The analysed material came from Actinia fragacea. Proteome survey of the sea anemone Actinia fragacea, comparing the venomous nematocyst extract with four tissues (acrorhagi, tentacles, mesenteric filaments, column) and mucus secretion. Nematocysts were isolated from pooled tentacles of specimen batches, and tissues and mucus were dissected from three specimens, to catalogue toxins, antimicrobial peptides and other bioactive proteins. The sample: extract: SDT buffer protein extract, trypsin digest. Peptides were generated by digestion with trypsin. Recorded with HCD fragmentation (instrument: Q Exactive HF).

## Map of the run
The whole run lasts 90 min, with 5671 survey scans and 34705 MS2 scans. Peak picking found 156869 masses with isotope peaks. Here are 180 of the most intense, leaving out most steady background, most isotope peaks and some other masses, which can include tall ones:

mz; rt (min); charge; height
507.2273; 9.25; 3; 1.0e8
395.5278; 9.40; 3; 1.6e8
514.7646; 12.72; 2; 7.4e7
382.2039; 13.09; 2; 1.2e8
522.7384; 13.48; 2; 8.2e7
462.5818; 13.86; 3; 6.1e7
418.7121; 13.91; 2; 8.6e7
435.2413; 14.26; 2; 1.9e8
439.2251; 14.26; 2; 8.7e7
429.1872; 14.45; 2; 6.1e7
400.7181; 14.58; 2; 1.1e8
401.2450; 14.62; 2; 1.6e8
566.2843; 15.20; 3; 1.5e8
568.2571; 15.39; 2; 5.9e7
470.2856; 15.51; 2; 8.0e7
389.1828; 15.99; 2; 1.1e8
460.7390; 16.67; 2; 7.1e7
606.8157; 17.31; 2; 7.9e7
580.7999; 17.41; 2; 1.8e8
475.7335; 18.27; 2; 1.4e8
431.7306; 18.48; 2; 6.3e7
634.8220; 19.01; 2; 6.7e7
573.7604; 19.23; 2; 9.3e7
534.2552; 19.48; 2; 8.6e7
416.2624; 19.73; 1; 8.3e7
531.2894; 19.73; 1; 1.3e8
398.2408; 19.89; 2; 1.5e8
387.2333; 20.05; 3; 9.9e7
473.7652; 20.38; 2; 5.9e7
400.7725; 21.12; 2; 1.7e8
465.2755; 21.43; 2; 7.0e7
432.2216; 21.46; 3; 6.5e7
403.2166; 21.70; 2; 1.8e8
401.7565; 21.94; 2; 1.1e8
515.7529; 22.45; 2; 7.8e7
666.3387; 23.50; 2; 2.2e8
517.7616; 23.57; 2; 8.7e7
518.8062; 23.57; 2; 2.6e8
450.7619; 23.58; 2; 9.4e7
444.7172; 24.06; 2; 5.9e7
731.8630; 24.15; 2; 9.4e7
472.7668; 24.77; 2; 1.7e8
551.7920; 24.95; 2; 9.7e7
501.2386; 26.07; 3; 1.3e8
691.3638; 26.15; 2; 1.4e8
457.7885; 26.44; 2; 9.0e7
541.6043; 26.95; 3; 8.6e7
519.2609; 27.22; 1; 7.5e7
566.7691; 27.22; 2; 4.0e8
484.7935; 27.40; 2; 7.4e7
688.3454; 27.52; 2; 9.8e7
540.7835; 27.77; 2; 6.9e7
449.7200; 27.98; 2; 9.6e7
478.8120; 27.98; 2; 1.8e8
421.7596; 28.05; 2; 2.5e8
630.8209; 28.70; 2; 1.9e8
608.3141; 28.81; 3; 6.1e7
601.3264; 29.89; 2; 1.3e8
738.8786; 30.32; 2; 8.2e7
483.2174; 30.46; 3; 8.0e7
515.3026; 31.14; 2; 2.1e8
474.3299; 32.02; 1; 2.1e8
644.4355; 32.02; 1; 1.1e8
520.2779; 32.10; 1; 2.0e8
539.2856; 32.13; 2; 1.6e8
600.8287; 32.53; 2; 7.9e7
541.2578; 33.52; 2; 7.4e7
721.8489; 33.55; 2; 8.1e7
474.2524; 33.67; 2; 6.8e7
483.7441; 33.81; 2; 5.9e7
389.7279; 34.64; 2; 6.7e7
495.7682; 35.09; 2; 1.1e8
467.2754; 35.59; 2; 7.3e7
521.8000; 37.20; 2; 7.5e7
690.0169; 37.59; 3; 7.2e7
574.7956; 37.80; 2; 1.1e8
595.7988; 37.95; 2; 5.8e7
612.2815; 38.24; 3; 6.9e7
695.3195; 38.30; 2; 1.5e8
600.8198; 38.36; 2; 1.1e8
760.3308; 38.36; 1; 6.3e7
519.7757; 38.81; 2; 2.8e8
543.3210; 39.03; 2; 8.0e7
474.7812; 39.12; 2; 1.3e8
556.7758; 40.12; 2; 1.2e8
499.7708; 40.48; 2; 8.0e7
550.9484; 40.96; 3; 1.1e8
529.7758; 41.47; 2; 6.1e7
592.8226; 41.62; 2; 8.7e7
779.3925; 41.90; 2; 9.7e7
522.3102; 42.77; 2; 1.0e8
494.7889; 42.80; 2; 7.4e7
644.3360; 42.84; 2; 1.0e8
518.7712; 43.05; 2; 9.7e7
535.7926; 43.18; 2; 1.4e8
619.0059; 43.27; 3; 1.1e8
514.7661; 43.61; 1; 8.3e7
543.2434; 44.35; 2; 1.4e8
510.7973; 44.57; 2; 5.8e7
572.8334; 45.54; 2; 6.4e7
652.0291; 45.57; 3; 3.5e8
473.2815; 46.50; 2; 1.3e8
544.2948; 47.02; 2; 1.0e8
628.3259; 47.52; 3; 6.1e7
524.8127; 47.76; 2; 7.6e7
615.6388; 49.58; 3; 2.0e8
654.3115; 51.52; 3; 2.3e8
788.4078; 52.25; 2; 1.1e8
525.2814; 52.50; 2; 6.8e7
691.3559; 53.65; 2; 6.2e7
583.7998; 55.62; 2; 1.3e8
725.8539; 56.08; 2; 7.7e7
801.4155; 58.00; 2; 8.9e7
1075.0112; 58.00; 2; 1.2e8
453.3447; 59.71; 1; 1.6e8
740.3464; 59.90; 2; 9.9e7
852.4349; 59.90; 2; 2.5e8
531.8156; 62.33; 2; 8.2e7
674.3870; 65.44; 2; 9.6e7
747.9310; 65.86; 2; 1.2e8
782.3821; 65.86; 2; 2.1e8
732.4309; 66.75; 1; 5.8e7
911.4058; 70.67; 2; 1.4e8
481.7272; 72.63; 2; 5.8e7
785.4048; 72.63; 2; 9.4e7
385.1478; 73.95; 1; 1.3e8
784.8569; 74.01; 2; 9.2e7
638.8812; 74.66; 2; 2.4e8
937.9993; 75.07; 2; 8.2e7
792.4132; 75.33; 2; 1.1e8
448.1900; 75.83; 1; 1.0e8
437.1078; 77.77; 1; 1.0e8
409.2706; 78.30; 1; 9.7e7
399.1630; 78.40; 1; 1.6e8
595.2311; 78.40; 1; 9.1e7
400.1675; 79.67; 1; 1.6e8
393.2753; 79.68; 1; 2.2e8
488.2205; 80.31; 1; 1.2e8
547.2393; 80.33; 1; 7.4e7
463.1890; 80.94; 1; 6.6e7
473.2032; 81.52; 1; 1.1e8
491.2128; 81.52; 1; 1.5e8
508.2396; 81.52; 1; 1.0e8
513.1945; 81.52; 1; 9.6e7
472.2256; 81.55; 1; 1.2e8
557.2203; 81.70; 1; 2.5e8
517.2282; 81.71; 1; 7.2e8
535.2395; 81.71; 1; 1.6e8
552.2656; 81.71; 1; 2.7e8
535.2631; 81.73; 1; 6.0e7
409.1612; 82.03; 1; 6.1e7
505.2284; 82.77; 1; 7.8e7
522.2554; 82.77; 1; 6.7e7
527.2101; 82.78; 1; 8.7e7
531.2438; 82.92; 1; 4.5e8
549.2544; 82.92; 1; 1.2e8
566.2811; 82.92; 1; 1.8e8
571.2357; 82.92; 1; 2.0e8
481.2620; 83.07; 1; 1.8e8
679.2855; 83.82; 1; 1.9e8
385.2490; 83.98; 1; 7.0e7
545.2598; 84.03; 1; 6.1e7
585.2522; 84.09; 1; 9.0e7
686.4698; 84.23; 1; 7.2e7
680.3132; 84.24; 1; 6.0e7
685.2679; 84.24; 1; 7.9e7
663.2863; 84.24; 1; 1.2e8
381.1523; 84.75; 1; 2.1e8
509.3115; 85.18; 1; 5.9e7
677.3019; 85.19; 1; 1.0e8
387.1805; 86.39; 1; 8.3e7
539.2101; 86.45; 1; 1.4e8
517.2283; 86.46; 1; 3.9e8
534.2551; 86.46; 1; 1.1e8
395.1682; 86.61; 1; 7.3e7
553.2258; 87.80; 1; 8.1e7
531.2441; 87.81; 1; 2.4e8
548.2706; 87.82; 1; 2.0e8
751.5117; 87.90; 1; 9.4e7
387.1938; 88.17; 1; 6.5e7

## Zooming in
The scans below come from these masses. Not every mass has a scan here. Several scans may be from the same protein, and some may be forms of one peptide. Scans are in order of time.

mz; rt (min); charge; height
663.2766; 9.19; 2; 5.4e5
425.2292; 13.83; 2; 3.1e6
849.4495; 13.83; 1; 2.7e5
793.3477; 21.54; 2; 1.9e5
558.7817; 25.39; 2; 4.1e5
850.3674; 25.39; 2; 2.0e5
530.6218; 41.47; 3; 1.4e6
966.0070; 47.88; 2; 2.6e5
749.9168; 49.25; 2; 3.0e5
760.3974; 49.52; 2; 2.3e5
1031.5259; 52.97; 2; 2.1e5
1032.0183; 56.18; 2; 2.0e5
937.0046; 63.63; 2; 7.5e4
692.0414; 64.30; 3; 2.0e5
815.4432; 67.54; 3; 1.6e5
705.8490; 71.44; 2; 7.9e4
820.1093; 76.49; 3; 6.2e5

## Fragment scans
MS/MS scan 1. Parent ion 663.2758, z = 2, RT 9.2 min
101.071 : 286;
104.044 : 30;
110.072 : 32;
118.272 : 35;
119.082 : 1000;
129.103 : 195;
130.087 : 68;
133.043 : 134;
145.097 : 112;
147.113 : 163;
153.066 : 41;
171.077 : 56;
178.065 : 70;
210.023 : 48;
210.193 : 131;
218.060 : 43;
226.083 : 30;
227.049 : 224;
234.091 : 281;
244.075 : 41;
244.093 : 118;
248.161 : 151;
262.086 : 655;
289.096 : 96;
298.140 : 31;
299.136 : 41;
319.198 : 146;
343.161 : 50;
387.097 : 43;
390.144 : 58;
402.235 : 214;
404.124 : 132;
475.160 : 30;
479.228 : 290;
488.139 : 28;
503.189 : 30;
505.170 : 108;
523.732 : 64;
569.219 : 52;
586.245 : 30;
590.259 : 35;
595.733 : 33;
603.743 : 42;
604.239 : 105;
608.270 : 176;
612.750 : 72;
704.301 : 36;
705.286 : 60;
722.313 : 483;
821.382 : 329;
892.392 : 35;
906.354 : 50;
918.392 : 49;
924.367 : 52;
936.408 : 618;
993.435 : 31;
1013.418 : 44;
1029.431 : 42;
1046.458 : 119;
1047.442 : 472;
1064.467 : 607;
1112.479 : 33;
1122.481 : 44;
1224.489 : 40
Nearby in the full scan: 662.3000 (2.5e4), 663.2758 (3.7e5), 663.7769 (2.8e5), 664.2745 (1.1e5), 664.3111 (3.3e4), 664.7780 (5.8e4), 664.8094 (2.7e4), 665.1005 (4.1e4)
ID: TC(cam)QDVNEC(cam)ATK
How sure: high
Other candidates: none found
Protein: Mucin-like protein isoform X1 (LOC116289128, A0A6P8H8M9, Actinia tenebrosa)
Labelled peaks: 147.113: y1+, 248.161: y2+, 319.198: y3+, 479.228: y4+, 608.270: y5+, 722.313: y6+, 821.382: y7+, 936.408: y8+, 1064.467: y9+, 1224.489: y10+, 612.750: y10++, 262.086: b2+, 390.144: b3+, 505.170: b4+, 604.239: b5+, 129.103: y1-H2O+, 130.087: y1-NH3+, 590.259: y5-H2O+, 704.301: y6-H2O+, 705.286: y6-NH3+, 918.392: y8-H2O+, 1046.458: y9-H2O+, 1047.442: y9-NH3+, 523.732: y9-H2O++, 603.743: y10-H2O++, 244.075: b2-H2O+, 234.091: a2+, 244.093: internal QD, 289.096: internal C(cam)Q, 343.161: internal QDV, 404.124: internal C(cam)QD, 475.160: internal NEC(cam)A, 503.189: internal C(cam)QDV, 101.071: immonium Q, 133.043: immonium C(cam)

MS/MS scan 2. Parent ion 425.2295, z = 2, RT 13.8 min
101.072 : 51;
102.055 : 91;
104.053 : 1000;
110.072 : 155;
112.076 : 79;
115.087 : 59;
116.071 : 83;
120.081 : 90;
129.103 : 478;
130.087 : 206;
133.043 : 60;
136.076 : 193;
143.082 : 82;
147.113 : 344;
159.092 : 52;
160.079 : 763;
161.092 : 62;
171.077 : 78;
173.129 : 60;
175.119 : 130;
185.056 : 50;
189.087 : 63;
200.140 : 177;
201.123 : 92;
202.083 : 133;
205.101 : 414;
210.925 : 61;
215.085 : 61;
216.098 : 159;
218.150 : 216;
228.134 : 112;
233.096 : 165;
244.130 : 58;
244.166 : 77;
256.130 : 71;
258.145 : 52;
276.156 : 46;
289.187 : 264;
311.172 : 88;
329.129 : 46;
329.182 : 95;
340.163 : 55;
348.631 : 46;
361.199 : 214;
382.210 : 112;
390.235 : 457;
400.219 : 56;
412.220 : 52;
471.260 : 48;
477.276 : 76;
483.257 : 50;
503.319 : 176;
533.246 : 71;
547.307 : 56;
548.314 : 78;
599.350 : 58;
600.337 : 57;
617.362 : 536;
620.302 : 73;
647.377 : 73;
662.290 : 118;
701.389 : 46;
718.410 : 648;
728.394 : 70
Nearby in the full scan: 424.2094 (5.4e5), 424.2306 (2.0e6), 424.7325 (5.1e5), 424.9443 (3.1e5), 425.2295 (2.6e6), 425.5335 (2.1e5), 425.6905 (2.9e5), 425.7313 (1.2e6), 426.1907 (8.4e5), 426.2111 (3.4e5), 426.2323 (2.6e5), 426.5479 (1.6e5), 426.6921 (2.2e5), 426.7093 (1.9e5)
ID: MTNITAAK
How sure: high
Other candidates: none found
Protein: T-complex protein 1 subunit delta (LOC116287567, A0A6P8HBP9, Actinia tenebrosa)
Labelled peaks: 147.113: y1+, 218.150: y2+, 289.187: y3+, 390.235: y4+, 503.319: y5+, 617.362: y6+, 718.410: y7+, 233.096: b2+, 129.103: y1-H2O+, 130.087: y1-NH3+, 200.140: y2-H2O+, 201.123: y2-NH3+, 599.350: y6-H2O+, 600.337: y6-NH3+, 701.389: y7-NH3+, 215.085: b2-H2O+, 329.129: b3-H2O+, 205.101: a2+, 115.087: internal AA-CO, 143.082: internal AA, 216.098: internal TN, 228.134: internal NI, 244.130: internal TAA, 311.172: internal TNI-H2O, 329.182: internal TNI, 400.219: internal NITA, 104.053: immonium M

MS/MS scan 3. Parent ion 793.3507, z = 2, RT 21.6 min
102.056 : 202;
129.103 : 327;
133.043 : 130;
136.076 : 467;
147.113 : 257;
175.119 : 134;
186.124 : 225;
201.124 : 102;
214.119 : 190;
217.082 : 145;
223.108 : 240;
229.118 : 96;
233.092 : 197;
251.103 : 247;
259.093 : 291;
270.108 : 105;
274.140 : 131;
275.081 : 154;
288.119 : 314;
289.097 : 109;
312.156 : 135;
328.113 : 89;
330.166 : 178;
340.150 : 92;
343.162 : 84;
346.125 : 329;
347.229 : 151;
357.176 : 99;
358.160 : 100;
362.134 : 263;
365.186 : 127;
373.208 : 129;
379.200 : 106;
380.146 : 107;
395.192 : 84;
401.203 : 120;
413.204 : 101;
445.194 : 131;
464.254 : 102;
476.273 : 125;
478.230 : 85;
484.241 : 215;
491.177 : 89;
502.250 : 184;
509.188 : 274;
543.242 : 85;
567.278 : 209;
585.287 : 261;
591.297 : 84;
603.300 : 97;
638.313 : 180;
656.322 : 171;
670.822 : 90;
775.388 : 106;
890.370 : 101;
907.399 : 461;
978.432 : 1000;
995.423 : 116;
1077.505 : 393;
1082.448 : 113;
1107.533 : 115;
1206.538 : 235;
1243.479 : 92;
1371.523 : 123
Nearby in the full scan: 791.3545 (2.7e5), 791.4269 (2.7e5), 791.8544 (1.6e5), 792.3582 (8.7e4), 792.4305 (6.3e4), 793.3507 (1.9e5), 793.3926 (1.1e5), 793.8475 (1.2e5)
ID: YSEEVANSDDETVK
How sure: high
Other candidates: none found
Protein: Proteasome subunit alpha type (LOC116288513, A0A6P8HEY4, Actinia tenebrosa)
Labelled peaks: 147.113: y1+, 347.229: y3+, 476.273: y4+, 591.297: y5+, 907.399: y8+, 978.432: y9+, 1077.505: y10+, 1206.538: y11+, 251.103: b2+, 380.146: b3+, 509.188: b4+, 129.103: y1-H2O+, 890.370: y8-NH3+, 445.194: y8-H2O++, 233.092: b2-H2O+, 362.134: b3-H2O+, 491.177: b4-H2O+, 223.108: a2+, 201.124: internal TV, 217.082: internal SE, 229.118: internal EV, 259.093: internal EE, 312.156: internal ETV-H2O, 328.113: internal SEE-H2O, 330.166: internal ETV, 340.150: internal EEV-H2O, 346.125: internal SEE, 358.160: internal EEV, 102.056: immonium E, 136.076: immonium Y

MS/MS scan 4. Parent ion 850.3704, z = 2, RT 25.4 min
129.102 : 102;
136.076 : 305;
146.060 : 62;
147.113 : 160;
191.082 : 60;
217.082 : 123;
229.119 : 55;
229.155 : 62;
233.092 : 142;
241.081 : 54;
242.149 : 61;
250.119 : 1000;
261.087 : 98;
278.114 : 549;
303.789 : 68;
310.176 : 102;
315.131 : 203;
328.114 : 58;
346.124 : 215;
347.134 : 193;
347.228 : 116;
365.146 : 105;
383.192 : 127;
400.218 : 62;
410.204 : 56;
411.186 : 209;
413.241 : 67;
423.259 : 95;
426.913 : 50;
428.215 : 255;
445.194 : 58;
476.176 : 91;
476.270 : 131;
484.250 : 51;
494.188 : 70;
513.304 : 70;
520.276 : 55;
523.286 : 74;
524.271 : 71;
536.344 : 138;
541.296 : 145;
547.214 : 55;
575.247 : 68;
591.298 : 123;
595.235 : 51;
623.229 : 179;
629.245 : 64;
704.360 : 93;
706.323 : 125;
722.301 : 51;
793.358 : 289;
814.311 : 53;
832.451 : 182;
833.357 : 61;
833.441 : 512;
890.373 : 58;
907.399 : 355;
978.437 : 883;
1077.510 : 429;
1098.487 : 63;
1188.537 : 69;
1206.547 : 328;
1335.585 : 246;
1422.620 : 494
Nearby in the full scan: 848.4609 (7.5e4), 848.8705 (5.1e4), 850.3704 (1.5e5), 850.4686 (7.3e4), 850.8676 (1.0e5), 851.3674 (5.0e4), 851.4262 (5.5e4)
Compared with scan 3, the neutral mass is about 114.04 Da heavier. Recurring here: that scan's y1+, y3+, y4+, y5+, y8+, y9+, y10+ and y11+. Moved by the same mass: scan 3's b2+ to 365.146 (b3+ here), b3+ to 494.188 (b4+ here), b4+ to 623.229 (b5+ here).
ID: NYSEEVANSDDETVK
How sure: high
Other candidates: none found
Protein: Proteasome subunit alpha type (LOC116288513, A0A6P8HEY4, Actinia tenebrosa)
Labelled peaks: 147.113: y1+, 347.228: y3+, 476.270: y4+, 591.298: y5+, 706.323: y6+, 793.358: y7+, 907.399: y8+, 978.437: y9+, 1077.510: y10+, 1206.547: y11+, 1335.585: y12+, 1422.620: y13+, 278.114: b2+, 365.146: b3+, 494.188: b4+, 623.229: b5+, 722.301: b6+, 129.102: y1-H2O+, 229.155: y2-NH3+, 890.373: y8-NH3+, 445.194: y8-H2O++, 1188.537: y11-H2O+, 261.087: b2-NH3+, 347.134: b3-H2O+, 476.176: b4-H2O+, 250.119: a2+, 595.235: a5+, 217.082: internal SE, 229.119: internal EV, 328.114: internal SEE-H2O, 346.124: internal SEE, 136.076: immonium Y

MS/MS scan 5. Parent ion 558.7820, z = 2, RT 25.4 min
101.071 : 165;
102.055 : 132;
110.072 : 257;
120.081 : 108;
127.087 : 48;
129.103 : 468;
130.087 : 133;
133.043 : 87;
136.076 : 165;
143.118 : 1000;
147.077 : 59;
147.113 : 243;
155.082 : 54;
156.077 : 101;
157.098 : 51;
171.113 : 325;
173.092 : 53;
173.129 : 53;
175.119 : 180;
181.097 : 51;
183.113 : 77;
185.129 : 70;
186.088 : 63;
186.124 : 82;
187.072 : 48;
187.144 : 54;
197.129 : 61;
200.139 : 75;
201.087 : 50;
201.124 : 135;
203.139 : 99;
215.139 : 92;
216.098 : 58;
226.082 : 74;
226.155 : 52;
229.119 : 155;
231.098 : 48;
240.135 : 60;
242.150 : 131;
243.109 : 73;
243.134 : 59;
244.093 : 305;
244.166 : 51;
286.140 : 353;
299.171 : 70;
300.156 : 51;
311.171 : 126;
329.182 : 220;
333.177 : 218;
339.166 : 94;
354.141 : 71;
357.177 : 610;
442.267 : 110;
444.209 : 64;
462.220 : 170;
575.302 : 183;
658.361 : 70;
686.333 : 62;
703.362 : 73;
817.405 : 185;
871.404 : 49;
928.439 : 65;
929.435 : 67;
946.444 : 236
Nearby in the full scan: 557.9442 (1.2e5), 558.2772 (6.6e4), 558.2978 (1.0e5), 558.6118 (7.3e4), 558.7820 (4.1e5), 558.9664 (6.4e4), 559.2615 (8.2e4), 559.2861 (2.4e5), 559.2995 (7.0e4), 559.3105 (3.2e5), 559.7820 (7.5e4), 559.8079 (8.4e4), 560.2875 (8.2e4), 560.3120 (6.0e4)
ID: GIENQLEGEK
How sure: high
Other candidates: none found
Protein: Tax1-binding protein 1 homolog B-like (LOC116302967, A0A6P8IPH2, Actinia tenebrosa)
Labelled peaks: 147.113: y1+, 333.177: y3+, 462.220: y4+, 575.302: y5+, 703.362: y6+, 817.405: y7+, 946.444: y8+, 171.113: b2+, 300.156: b3+, 129.103: y1-H2O+, 130.087: y1-NH3+, 444.209: y4-H2O+, 686.333: y6-NH3+, 928.439: y8-H2O+, 143.118: a2+, 339.166: internal IEN-H2O, 357.177: internal IEN, 101.071: immonium Q, 102.055: immonium E, 929.435: y8-H2O+ isotope

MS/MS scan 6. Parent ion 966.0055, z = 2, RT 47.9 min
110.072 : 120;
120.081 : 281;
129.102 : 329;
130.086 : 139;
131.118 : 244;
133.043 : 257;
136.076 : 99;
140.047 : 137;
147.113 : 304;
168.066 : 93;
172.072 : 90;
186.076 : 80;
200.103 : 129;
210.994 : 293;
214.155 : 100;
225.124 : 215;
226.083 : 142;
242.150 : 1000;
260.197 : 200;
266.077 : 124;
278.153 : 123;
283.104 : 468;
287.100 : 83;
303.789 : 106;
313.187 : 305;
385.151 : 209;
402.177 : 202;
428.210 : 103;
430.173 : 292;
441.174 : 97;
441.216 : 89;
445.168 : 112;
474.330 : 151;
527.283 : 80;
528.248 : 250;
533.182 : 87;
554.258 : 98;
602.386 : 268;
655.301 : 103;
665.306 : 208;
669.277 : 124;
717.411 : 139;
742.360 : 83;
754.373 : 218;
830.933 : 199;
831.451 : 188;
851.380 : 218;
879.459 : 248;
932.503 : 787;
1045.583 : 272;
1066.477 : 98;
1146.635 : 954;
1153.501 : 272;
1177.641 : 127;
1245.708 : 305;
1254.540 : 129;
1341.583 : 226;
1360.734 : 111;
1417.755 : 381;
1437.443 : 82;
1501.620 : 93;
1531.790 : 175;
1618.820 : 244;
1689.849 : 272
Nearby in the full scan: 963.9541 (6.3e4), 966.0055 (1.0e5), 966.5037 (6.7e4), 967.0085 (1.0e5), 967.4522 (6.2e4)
ID: IQASNGDVTITNDGATILK
How sure: high
Other candidates: none found
Protein: T-complex protein 1 subunit delta (LOC116287567, A0A6P8HBP9, Actinia tenebrosa)
Labelled peaks: 147.113: y1+, 260.197: y2+, 474.330: y4+, 602.386: y6+, 717.411: y7+, 831.451: y8+, 932.503: y9+, 1045.583: y10+, 1146.635: y11+, 1245.708: y12+, 1360.734: y13+, 1417.755: y14+, 1531.790: y15+, 1618.820: y16+, 1689.849: y17+, 242.150: b2+, 313.187: b3+, 129.102: y1-H2O+, 130.086: y1-NH3+, 225.124: b2-NH3+, 554.258: b6-NH3+, 669.277: b7-NH3+, 214.155: a2+, 172.072: internal NG, 200.103: internal QA, 287.100: internal NGD

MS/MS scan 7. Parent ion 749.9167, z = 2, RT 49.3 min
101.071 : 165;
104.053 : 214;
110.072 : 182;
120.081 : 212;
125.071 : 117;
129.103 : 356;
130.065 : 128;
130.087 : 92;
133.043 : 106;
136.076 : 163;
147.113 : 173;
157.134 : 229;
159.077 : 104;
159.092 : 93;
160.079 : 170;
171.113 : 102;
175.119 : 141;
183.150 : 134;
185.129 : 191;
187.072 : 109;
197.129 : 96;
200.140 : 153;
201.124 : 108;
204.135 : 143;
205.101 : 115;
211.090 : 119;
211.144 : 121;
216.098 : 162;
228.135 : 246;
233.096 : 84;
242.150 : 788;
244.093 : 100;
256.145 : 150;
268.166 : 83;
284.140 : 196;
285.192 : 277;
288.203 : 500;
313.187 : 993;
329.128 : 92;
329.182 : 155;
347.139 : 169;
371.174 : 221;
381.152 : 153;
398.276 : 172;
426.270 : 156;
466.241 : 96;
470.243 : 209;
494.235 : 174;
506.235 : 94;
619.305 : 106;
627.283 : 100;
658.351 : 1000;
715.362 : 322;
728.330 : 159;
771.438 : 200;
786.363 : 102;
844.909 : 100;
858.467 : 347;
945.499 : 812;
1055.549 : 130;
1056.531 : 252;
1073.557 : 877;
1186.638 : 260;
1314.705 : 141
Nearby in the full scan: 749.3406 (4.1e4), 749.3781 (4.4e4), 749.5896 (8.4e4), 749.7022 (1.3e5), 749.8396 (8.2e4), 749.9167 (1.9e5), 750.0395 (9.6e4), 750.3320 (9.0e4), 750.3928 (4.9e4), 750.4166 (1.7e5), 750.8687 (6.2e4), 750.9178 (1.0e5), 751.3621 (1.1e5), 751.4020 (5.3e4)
ID: ALGAIQSSLPASDLR
How sure: high
Other candidates: none found
Protein: Tax1-binding protein 1 homolog B-like (LOC116302967, A0A6P8IPH2, Actinia tenebrosa)
Labelled peaks: 175.119: y1+, 288.203: y2+, 658.351: y6+, 771.438: y7+, 858.467: y8+, 945.499: y9+, 1073.557: y10+, 1186.638: y11+, 1314.705: y13+, 185.129: b2+, 242.150: b3+, 313.187: b4+, 426.270: b5+, 1055.549: y10-H2O+, 1056.531: y10-NH3+, 157.134: a2+, 285.192: a4+, 398.276: a5+, 159.077: internal AS, 171.113: internal LG, 183.150: internal LP-CO, 201.124: internal SL, 211.144: internal LP, 216.098: internal QS, 329.182: internal IQS, 101.071: immonium Q

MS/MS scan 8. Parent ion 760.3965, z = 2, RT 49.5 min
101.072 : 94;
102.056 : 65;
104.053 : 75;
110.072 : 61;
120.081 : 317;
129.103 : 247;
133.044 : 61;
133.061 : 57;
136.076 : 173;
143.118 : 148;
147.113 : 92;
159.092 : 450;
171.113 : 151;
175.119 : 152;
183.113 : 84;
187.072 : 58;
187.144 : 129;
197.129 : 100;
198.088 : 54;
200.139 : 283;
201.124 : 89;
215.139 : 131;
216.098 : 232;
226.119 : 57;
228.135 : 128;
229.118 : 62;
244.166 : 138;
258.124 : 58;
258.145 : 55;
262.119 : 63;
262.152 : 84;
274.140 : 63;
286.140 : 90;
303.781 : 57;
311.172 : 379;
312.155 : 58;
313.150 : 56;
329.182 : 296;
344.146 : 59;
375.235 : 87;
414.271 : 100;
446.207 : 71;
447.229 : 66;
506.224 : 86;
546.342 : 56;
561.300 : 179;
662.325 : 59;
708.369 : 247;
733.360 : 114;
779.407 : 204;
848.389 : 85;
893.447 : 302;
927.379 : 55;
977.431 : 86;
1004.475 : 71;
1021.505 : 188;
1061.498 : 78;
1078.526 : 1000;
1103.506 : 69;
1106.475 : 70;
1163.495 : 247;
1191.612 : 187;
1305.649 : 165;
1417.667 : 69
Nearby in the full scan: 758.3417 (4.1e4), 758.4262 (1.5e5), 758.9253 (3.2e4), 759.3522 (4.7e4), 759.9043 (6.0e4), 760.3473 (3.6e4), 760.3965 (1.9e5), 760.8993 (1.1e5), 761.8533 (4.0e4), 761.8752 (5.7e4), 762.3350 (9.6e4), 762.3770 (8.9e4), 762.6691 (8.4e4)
ID: ITNIGQNAFGELSR
How sure: high
Other candidates: none found
Protein: Uncharacterized protein LOC116299704 isoform X1 (LOC116299704, A0A6P8IDH1, Actinia tenebrosa)
Labelled peaks: 175.119: y1+, 262.152: y2+, 375.235: y3+, 561.300: y5+, 708.369: y6+, 779.407: y7+, 893.447: y8+, 447.229: y8++, 1021.505: y9+, 1078.526: y10+, 1191.612: y11+, 1305.649: y12+, 215.139: b2+, 329.182: b3+, 1004.475: y9-NH3+, 1061.498: y10-NH3+, 197.129: b2-H2O+, 311.172: b3-H2O+, 312.155: b3-NH3+, 187.144: a2+, 143.118: internal IG-CO, 171.113: internal IG, 183.113: internal LS-H2O, 187.072: internal GE, 198.088: internal TN-H2O, 200.139: internal NI-CO, 201.124: internal LS, 216.098: internal TN, 228.135: internal NI, 101.072: immonium Q, 102.056: immonium E, 120.081: immonium F

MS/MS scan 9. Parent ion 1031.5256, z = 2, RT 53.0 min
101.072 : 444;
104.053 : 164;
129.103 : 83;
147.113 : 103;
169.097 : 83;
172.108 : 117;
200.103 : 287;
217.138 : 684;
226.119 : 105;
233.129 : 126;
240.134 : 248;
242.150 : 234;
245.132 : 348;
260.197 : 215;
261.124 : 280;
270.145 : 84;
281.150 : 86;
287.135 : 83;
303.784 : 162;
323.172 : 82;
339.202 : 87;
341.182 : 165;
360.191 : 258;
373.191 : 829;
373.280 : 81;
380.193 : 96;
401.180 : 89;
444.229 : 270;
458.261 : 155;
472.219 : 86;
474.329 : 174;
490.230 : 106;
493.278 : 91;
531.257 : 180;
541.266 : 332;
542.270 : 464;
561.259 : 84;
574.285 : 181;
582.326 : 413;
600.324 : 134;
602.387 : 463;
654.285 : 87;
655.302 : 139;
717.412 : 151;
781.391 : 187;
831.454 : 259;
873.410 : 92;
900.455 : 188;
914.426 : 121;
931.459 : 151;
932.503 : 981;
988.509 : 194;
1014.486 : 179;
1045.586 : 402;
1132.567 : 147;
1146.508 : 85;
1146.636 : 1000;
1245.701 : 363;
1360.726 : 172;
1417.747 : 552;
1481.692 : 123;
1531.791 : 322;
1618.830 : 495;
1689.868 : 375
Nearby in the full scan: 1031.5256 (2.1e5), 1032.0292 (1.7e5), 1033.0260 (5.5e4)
Against scan 6, this peptide measures about 131.04 Da heavier. Shared peaks include that scan's y10+, y11+, y12+, y13+, y14+, y15+, y16+ and y17+. Shifted by that mass: scan 6's b2+ to 373.191 (b3+ here), b3+ to 444.229 (b4+ here).
ID: MIQASNGDVTITNDGATILK
How sure: high
Other candidates: none found
Protein: T-complex protein 1 subunit delta (LOC116287567, A0A6P8HBP9, Actinia tenebrosa)
Labelled peaks: 147.113: y1+, 260.197: y2+, 373.280: y3+, 474.329: y4+, 602.387: y6+, 717.412: y7+, 831.454: y8+, 932.503: y9+, 1045.586: y10+, 1146.636: y11+, 1245.701: y12+, 1360.726: y13+, 1417.747: y14+, 1531.791: y15+, 1618.830: y16+, 1689.868: y17+, 245.132: b2+, 373.191: b3+, 444.229: b4+, 531.257: b5+, 129.103: y1-H2O+, 900.455: y18-H2O++, 217.138: a2+, 172.108: internal QA-CO, 200.103: internal QA, 242.150: internal IQ, 287.135: internal QAS, 401.180: internal QASN, 101.072: immonium Q, 104.053: immonium M

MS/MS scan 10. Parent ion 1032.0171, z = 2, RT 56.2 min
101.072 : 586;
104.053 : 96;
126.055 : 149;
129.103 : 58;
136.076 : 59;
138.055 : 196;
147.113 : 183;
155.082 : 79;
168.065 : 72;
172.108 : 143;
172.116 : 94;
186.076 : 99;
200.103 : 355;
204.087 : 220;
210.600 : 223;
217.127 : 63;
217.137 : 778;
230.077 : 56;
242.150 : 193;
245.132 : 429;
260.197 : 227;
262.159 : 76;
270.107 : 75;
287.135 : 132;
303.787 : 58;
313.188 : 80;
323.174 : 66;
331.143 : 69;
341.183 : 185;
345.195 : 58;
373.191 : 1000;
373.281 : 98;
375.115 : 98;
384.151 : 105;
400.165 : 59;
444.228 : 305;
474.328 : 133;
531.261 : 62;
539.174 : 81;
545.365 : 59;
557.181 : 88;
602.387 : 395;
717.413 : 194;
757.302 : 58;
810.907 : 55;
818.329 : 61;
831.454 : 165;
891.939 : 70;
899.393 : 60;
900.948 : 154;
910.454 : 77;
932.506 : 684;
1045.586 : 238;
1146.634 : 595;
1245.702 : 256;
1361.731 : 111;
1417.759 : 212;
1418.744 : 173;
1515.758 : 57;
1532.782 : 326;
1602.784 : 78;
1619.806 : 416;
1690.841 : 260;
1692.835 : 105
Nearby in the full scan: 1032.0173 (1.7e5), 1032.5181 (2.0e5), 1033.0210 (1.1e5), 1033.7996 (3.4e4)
Against scan 9, the neutral mass is about 0.98 Da heavier. Shared peaks include that scan's y6+, y7+, y8+, y9+, y10+, y11+, y12+ and y14+. Shifted by that mass: that scan's y15+ to 1532.782, y16+ to 1619.806, y17+ to 1690.841.
ID: MIQASN(deam)GDVTITNDGATILK
How sure: medium
Other candidates: none found
Protein: T-complex protein 1 subunit delta (LOC116287567, A0A6P8HBP9, Actinia tenebrosa), if the peptide is right
Labelled peaks: 147.113: y1+, 260.197: y2+, 373.281: y3+, 474.328: y4+, 545.365: y5+, 602.387: y6+, 717.413: y7+, 831.454: y8+, 932.506: y9+, 1045.586: y10+, 1146.634: y11+, 1245.702: y12+, 1417.759: y14+, 1532.782: y15+, 1619.806: y16+, 1690.841: y17+, 245.132: b2+, 373.191: b3+, 444.228: b4+, 531.261: b5+, 818.329: b8+, 129.103: y1-H2O+, 1515.758: y15-NH3+, 1602.784: y16-NH3+, 900.948: y18-H2O++, 899.393: b9-H2O+, 217.137: a2+, 345.195: a3+, 172.108: internal QA-CO, 200.103: internal QA, 230.077: internal ND, 242.150: internal IQ, 287.135: internal QAS, 313.188: internal IQA, 375.115: internal SN(deam)GD, 101.072: immonium Q, 104.053: immonium M

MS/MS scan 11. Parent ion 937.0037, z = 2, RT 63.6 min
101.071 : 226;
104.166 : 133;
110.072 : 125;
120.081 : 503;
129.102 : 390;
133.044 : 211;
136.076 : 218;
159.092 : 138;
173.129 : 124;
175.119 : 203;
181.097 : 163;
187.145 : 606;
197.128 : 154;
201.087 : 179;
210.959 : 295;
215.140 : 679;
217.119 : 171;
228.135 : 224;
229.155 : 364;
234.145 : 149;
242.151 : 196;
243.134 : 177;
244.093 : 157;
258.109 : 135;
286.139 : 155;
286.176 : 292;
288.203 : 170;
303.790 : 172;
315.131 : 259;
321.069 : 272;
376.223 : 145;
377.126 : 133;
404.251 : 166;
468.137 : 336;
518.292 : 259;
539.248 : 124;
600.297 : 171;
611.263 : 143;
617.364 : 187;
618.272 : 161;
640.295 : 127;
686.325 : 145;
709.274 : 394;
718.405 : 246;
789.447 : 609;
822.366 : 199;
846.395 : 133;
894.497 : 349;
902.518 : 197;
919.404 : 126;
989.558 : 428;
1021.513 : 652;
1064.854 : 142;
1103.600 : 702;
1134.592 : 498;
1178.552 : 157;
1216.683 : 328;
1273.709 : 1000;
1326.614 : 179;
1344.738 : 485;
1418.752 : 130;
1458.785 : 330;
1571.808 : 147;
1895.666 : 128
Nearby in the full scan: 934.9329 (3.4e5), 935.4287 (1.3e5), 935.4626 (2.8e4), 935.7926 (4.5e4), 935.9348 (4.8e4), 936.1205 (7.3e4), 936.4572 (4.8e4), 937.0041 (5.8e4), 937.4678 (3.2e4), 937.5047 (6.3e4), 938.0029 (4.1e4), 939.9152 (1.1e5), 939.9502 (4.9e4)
ID: TLAENAGLNSIATVTELR
How sure: high
Other candidates: none found
Protein: T-complex protein 1 subunit delta (LOC116287567, A0A6P8HBP9, Actinia tenebrosa)
Labelled peaks: 175.119: y1+, 288.203: y2+, 518.292: y4+, 617.364: y5+, 718.405: y6+, 789.447: y7+, 902.518: y8+, 989.558: y9+, 1103.600: y10+, 1216.683: y11+, 1273.709: y12+, 1344.738: y13+, 1458.785: y14+, 215.140: b2+, 286.176: b3+, 600.297: b6+, 197.128: b2-H2O+, 640.295: b7-NH3+, 187.145: a2+, 201.087: internal AE, 228.135: internal LN, 242.151: internal AGL, 243.134: internal EL, 244.093: internal EN, 315.131: internal AEN

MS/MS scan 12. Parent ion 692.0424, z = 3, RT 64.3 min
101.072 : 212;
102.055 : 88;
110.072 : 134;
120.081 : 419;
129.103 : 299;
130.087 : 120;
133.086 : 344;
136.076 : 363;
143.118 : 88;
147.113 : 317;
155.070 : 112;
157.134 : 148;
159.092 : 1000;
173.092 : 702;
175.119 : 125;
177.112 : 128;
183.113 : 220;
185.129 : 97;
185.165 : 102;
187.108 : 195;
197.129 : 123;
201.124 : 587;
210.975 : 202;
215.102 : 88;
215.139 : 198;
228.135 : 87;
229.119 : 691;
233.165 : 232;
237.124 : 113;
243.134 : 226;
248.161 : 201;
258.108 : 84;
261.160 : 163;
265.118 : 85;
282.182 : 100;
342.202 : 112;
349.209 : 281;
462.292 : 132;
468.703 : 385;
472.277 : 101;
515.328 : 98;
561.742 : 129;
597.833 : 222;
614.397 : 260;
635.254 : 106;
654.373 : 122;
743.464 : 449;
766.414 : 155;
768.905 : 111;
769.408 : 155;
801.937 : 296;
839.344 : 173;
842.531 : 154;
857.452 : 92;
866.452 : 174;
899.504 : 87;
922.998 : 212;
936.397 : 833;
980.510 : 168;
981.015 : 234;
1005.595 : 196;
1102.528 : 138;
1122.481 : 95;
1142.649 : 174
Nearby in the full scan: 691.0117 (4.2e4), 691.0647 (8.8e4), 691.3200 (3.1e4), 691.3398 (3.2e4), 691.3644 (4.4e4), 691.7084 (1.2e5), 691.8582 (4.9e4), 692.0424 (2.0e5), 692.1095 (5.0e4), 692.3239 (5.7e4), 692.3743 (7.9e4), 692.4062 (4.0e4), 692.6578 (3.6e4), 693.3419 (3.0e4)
ID: LDLEANQFHYVPLAITTK with an M+1 precursor
How sure: high
Other candidates: none found
Protein: Uncharacterized protein LOC116299704 isoform X1 (LOC116299704, A0A6P8IDH1, Actinia tenebrosa)
Labelled peaks: 147.113: y1+, 248.161: y2+, 349.209: y3+, 462.292: y4+, 743.464: y7+, 842.531: y8+, 1005.595: y9+, 1142.649: y10+, 766.414: y13++, 801.937: y14++, 866.452: y15++, 922.998: y16++, 980.510: y17++, 229.119: b2+, 342.202: b3+, 129.103: y1-H2O+, 130.087: y1-NH3+, 857.452: y15-H2O++, 201.124: a2+, 282.182: internal PLA, 101.072: immonium Q, 102.055: immonium E, 110.072: immonium H, 120.081: immonium F, 136.076: immonium Y, 981.015: y17++ isotope

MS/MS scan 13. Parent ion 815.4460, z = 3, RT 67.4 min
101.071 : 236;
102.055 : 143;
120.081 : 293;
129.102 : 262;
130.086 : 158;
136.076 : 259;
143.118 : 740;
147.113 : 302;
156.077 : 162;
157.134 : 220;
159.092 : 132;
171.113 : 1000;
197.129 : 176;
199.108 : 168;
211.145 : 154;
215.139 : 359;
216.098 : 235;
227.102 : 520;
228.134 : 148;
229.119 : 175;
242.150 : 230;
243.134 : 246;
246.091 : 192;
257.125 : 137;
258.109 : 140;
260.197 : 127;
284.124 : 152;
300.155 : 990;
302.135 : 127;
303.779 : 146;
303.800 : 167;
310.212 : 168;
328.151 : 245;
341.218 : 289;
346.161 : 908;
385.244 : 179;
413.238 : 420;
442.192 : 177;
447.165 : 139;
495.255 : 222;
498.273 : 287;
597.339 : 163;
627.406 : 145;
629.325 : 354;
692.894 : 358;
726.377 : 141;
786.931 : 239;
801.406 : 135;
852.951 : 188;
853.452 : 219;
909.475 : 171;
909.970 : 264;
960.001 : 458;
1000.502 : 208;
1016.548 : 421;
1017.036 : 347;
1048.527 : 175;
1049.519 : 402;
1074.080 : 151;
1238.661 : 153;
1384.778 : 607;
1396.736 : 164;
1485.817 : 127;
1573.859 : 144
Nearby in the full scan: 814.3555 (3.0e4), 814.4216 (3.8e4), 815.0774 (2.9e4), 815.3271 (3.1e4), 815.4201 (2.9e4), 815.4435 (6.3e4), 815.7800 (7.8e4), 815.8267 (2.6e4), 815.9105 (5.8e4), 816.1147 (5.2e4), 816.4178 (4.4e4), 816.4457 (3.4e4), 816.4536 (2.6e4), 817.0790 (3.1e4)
ID: AVEILTNMSTPLSLNDRESLLK
How sure: fairly high
Other candidates: none found
Protein: T-complex protein 1 subunit delta (LOC116287567, A0A6P8HBP9, Actinia tenebrosa)
Labelled peaks: 147.113: y1+, 260.197: y2+, 1384.778: y12+, 692.894: y12++, 1485.817: y13+, 786.931: y14++, 909.475: y16++, 960.001: y17++, 1016.548: y18++, 171.113: b2+, 300.155: b3+, 413.238: b4+, 129.102: y1-H2O+, 130.086: y1-NH3+, 143.118: a2+, 385.244: a4+, 102.055: immonium E, 909.970: y16++ isotope

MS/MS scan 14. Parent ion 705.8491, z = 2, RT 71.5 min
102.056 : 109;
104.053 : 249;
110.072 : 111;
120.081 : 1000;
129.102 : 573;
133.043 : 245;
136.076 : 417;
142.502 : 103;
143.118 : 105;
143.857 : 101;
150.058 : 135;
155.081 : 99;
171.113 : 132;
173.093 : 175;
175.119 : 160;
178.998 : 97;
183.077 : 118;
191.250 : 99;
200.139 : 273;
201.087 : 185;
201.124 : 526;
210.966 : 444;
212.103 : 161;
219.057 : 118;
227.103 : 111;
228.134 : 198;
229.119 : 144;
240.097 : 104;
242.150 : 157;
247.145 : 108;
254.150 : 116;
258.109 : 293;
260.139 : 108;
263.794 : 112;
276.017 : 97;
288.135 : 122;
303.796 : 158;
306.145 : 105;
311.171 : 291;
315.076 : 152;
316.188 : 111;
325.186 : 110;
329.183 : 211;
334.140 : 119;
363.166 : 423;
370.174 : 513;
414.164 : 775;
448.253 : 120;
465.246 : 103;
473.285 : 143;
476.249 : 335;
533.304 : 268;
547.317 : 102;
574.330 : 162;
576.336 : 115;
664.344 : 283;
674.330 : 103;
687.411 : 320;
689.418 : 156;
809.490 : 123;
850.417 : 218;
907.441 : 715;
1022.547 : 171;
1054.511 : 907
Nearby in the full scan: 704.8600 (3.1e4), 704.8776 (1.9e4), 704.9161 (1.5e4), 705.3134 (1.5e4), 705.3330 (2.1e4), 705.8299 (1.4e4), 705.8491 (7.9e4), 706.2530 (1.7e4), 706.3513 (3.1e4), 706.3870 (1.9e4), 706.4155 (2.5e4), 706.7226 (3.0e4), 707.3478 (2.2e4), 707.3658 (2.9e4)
ID: EAGVFGWMGTLSR
How sure: high
Other candidates: none found
Protein: Beta-parvin-like (LOC116288996, A0A6P8HGM1, Actinia tenebrosa)
Labelled peaks: 175.119: y1+, 533.304: y5+, 664.344: y6+, 850.417: y7+, 907.441: y8+, 1054.511: y9+, 201.087: b2+, 258.109: b3+, 183.077: b2-H2O+, 240.097: b3-H2O+, 102.056: a1+, 173.093: a2+, 228.134: internal AGV, 104.053: immonium M, 120.081: immonium F

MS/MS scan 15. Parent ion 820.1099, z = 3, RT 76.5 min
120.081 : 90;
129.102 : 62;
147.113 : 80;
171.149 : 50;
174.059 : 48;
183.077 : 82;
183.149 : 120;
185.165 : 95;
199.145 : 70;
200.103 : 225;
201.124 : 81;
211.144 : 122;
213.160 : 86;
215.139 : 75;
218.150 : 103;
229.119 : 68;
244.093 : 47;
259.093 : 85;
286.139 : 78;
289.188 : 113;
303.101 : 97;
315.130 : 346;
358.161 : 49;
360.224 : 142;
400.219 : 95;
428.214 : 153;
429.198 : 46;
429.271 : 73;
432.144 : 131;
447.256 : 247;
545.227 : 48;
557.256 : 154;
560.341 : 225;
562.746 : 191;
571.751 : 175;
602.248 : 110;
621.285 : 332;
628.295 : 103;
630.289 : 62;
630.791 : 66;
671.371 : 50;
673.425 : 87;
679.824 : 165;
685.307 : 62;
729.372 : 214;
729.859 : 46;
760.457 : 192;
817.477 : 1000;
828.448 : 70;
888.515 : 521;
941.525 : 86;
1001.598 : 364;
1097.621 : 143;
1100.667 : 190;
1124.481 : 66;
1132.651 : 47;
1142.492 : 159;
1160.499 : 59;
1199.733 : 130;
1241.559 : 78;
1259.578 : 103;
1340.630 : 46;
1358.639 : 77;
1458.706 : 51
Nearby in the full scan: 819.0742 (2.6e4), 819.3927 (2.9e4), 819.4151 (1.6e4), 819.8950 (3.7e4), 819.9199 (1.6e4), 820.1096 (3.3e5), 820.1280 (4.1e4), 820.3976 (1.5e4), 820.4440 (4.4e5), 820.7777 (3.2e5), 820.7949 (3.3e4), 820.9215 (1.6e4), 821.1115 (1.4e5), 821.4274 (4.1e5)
ID: AQDIEAGDGTTTVVVIAGSLLSAAAK
How sure: high
Other candidates: none found
Protein: T-complex protein 1 subunit delta (LOC116287567, A0A6P8HBP9, Actinia tenebrosa)
Labelled peaks: 147.113: y1+, 218.150: y2+, 289.188: y3+, 360.224: y4+, 447.256: y5+, 560.341: y6+, 673.425: y7+, 760.457: y8+, 817.477: y9+, 888.515: y10+, 1001.598: y11+, 1100.667: y12+, 1199.733: y13+, 200.103: b2+, 315.130: b3+, 428.214: b4+, 557.256: b5+, 628.295: b6+, 1160.499: b12+, 1259.578: b13+, 1358.639: b14+, 129.102: y1-H2O+, 201.124: y2-NH3+, 183.077: b2-NH3+, 1142.492: b12-H2O+, 1241.559: b13-H2O+, 1340.630: b14-H2O+, 400.219: a4+, 171.149: internal VV-CO, 185.165: internal VI-CO, 199.145: internal VV, 213.160: internal VI, 229.119: internal DI, 244.093: internal QD, 358.161: internal DIE, 429.198: internal DIEA

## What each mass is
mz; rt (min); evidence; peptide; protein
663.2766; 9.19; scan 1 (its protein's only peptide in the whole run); TC(cam)QDVNEC(cam)ATK; Mucin-like protein isoform X1 (A0A6P8H8M9) (rests on one peptide)
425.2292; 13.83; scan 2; MTNITAAK; T-complex protein 1 subunit delta (A0A6P8HBP9)
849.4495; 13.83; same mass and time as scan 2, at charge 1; MTNITAAK; T-complex protein 1 subunit delta (A0A6P8HBP9)
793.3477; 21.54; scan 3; YSEEVANSDDETVK; Proteasome subunit alpha type (A0A6P8HEY4)
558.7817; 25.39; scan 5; GIENQLEGEK; Tax1-binding protein 1 homolog B-like (A0A6P8IPH2)
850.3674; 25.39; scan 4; NYSEEVANSDDETVK; Proteasome subunit alpha type (A0A6P8HEY4)
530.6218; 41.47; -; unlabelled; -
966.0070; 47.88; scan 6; IQASNGDVTITNDGATILK; T-complex protein 1 subunit delta (A0A6P8HBP9)
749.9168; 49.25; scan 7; ALGAIQSSLPASDLR; Tax1-binding protein 1 homolog B-like (A0A6P8IPH2)
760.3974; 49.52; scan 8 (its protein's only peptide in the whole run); ITNIGQNAFGELSR; Uncharacterized protein LOC116299704 isoform X1 (A0A6P8IDH1) (rests on one peptide)
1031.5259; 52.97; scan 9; MIQASNGDVTITNDGATILK; T-complex protein 1 subunit delta (A0A6P8HBP9)
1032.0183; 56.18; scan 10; MIQASN(deam)GDVTITNDGATILK (uncertain); T-complex protein 1 subunit delta (A0A6P8HBP9), if the peptide is right
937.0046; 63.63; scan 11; TLAENAGLNSIATVTELR; T-complex protein 1 subunit delta (A0A6P8HBP9)
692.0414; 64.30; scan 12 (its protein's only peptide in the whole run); LDLEANQFHYVPLAITTK with an M+1 precursor; Uncharacterized protein LOC116299704 isoform X1 (A0A6P8IDH1) (rests on one peptide)
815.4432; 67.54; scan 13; AVEILTNMSTPLSLNDRESLLK; T-complex protein 1 subunit delta (A0A6P8HBP9)
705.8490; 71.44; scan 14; EAGVFGWMGTLSR; Beta-parvin-like (A0A6P8HGM1)
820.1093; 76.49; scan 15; AQDIEAGDGTTTVVVIAGSLLSAAAK; T-complex protein 1 subunit delta (A0A6P8HBP9)

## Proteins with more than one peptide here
- Scans 2, 6, 9, 11, 13 and 15: 6 peptides of T-complex protein 1 subunit delta (LOC116287567, A0A6P8HBP9, Actinia tenebrosa). These scans cover residues 32-39, 57-76, 94-119, 141-162 and 462-479 of its 537 residues. Scan 10 may belong here too.
- Scans 3 and 4: 2 peptides of Proteasome subunit alpha type (LOC116288513, A0A6P8HEY4, Actinia tenebrosa). These scans cover residues 178-192 of its 254 residues.
- Scans 5 and 7: 2 peptides of Tax1-binding protein 1 homolog B-like (LOC116302967, A0A6P8IPH2, Actinia tenebrosa). These scans cover residues 489-498 and 641-655 of its 1028 residues.
- Scans 8 and 12: 2 peptides of Uncharacterized protein LOC116299704 isoform X1 (LOC116299704, A0A6P8IDH1, Actinia tenebrosa). These scans cover residues 490-507 and 994-1007 of its 2803 residues.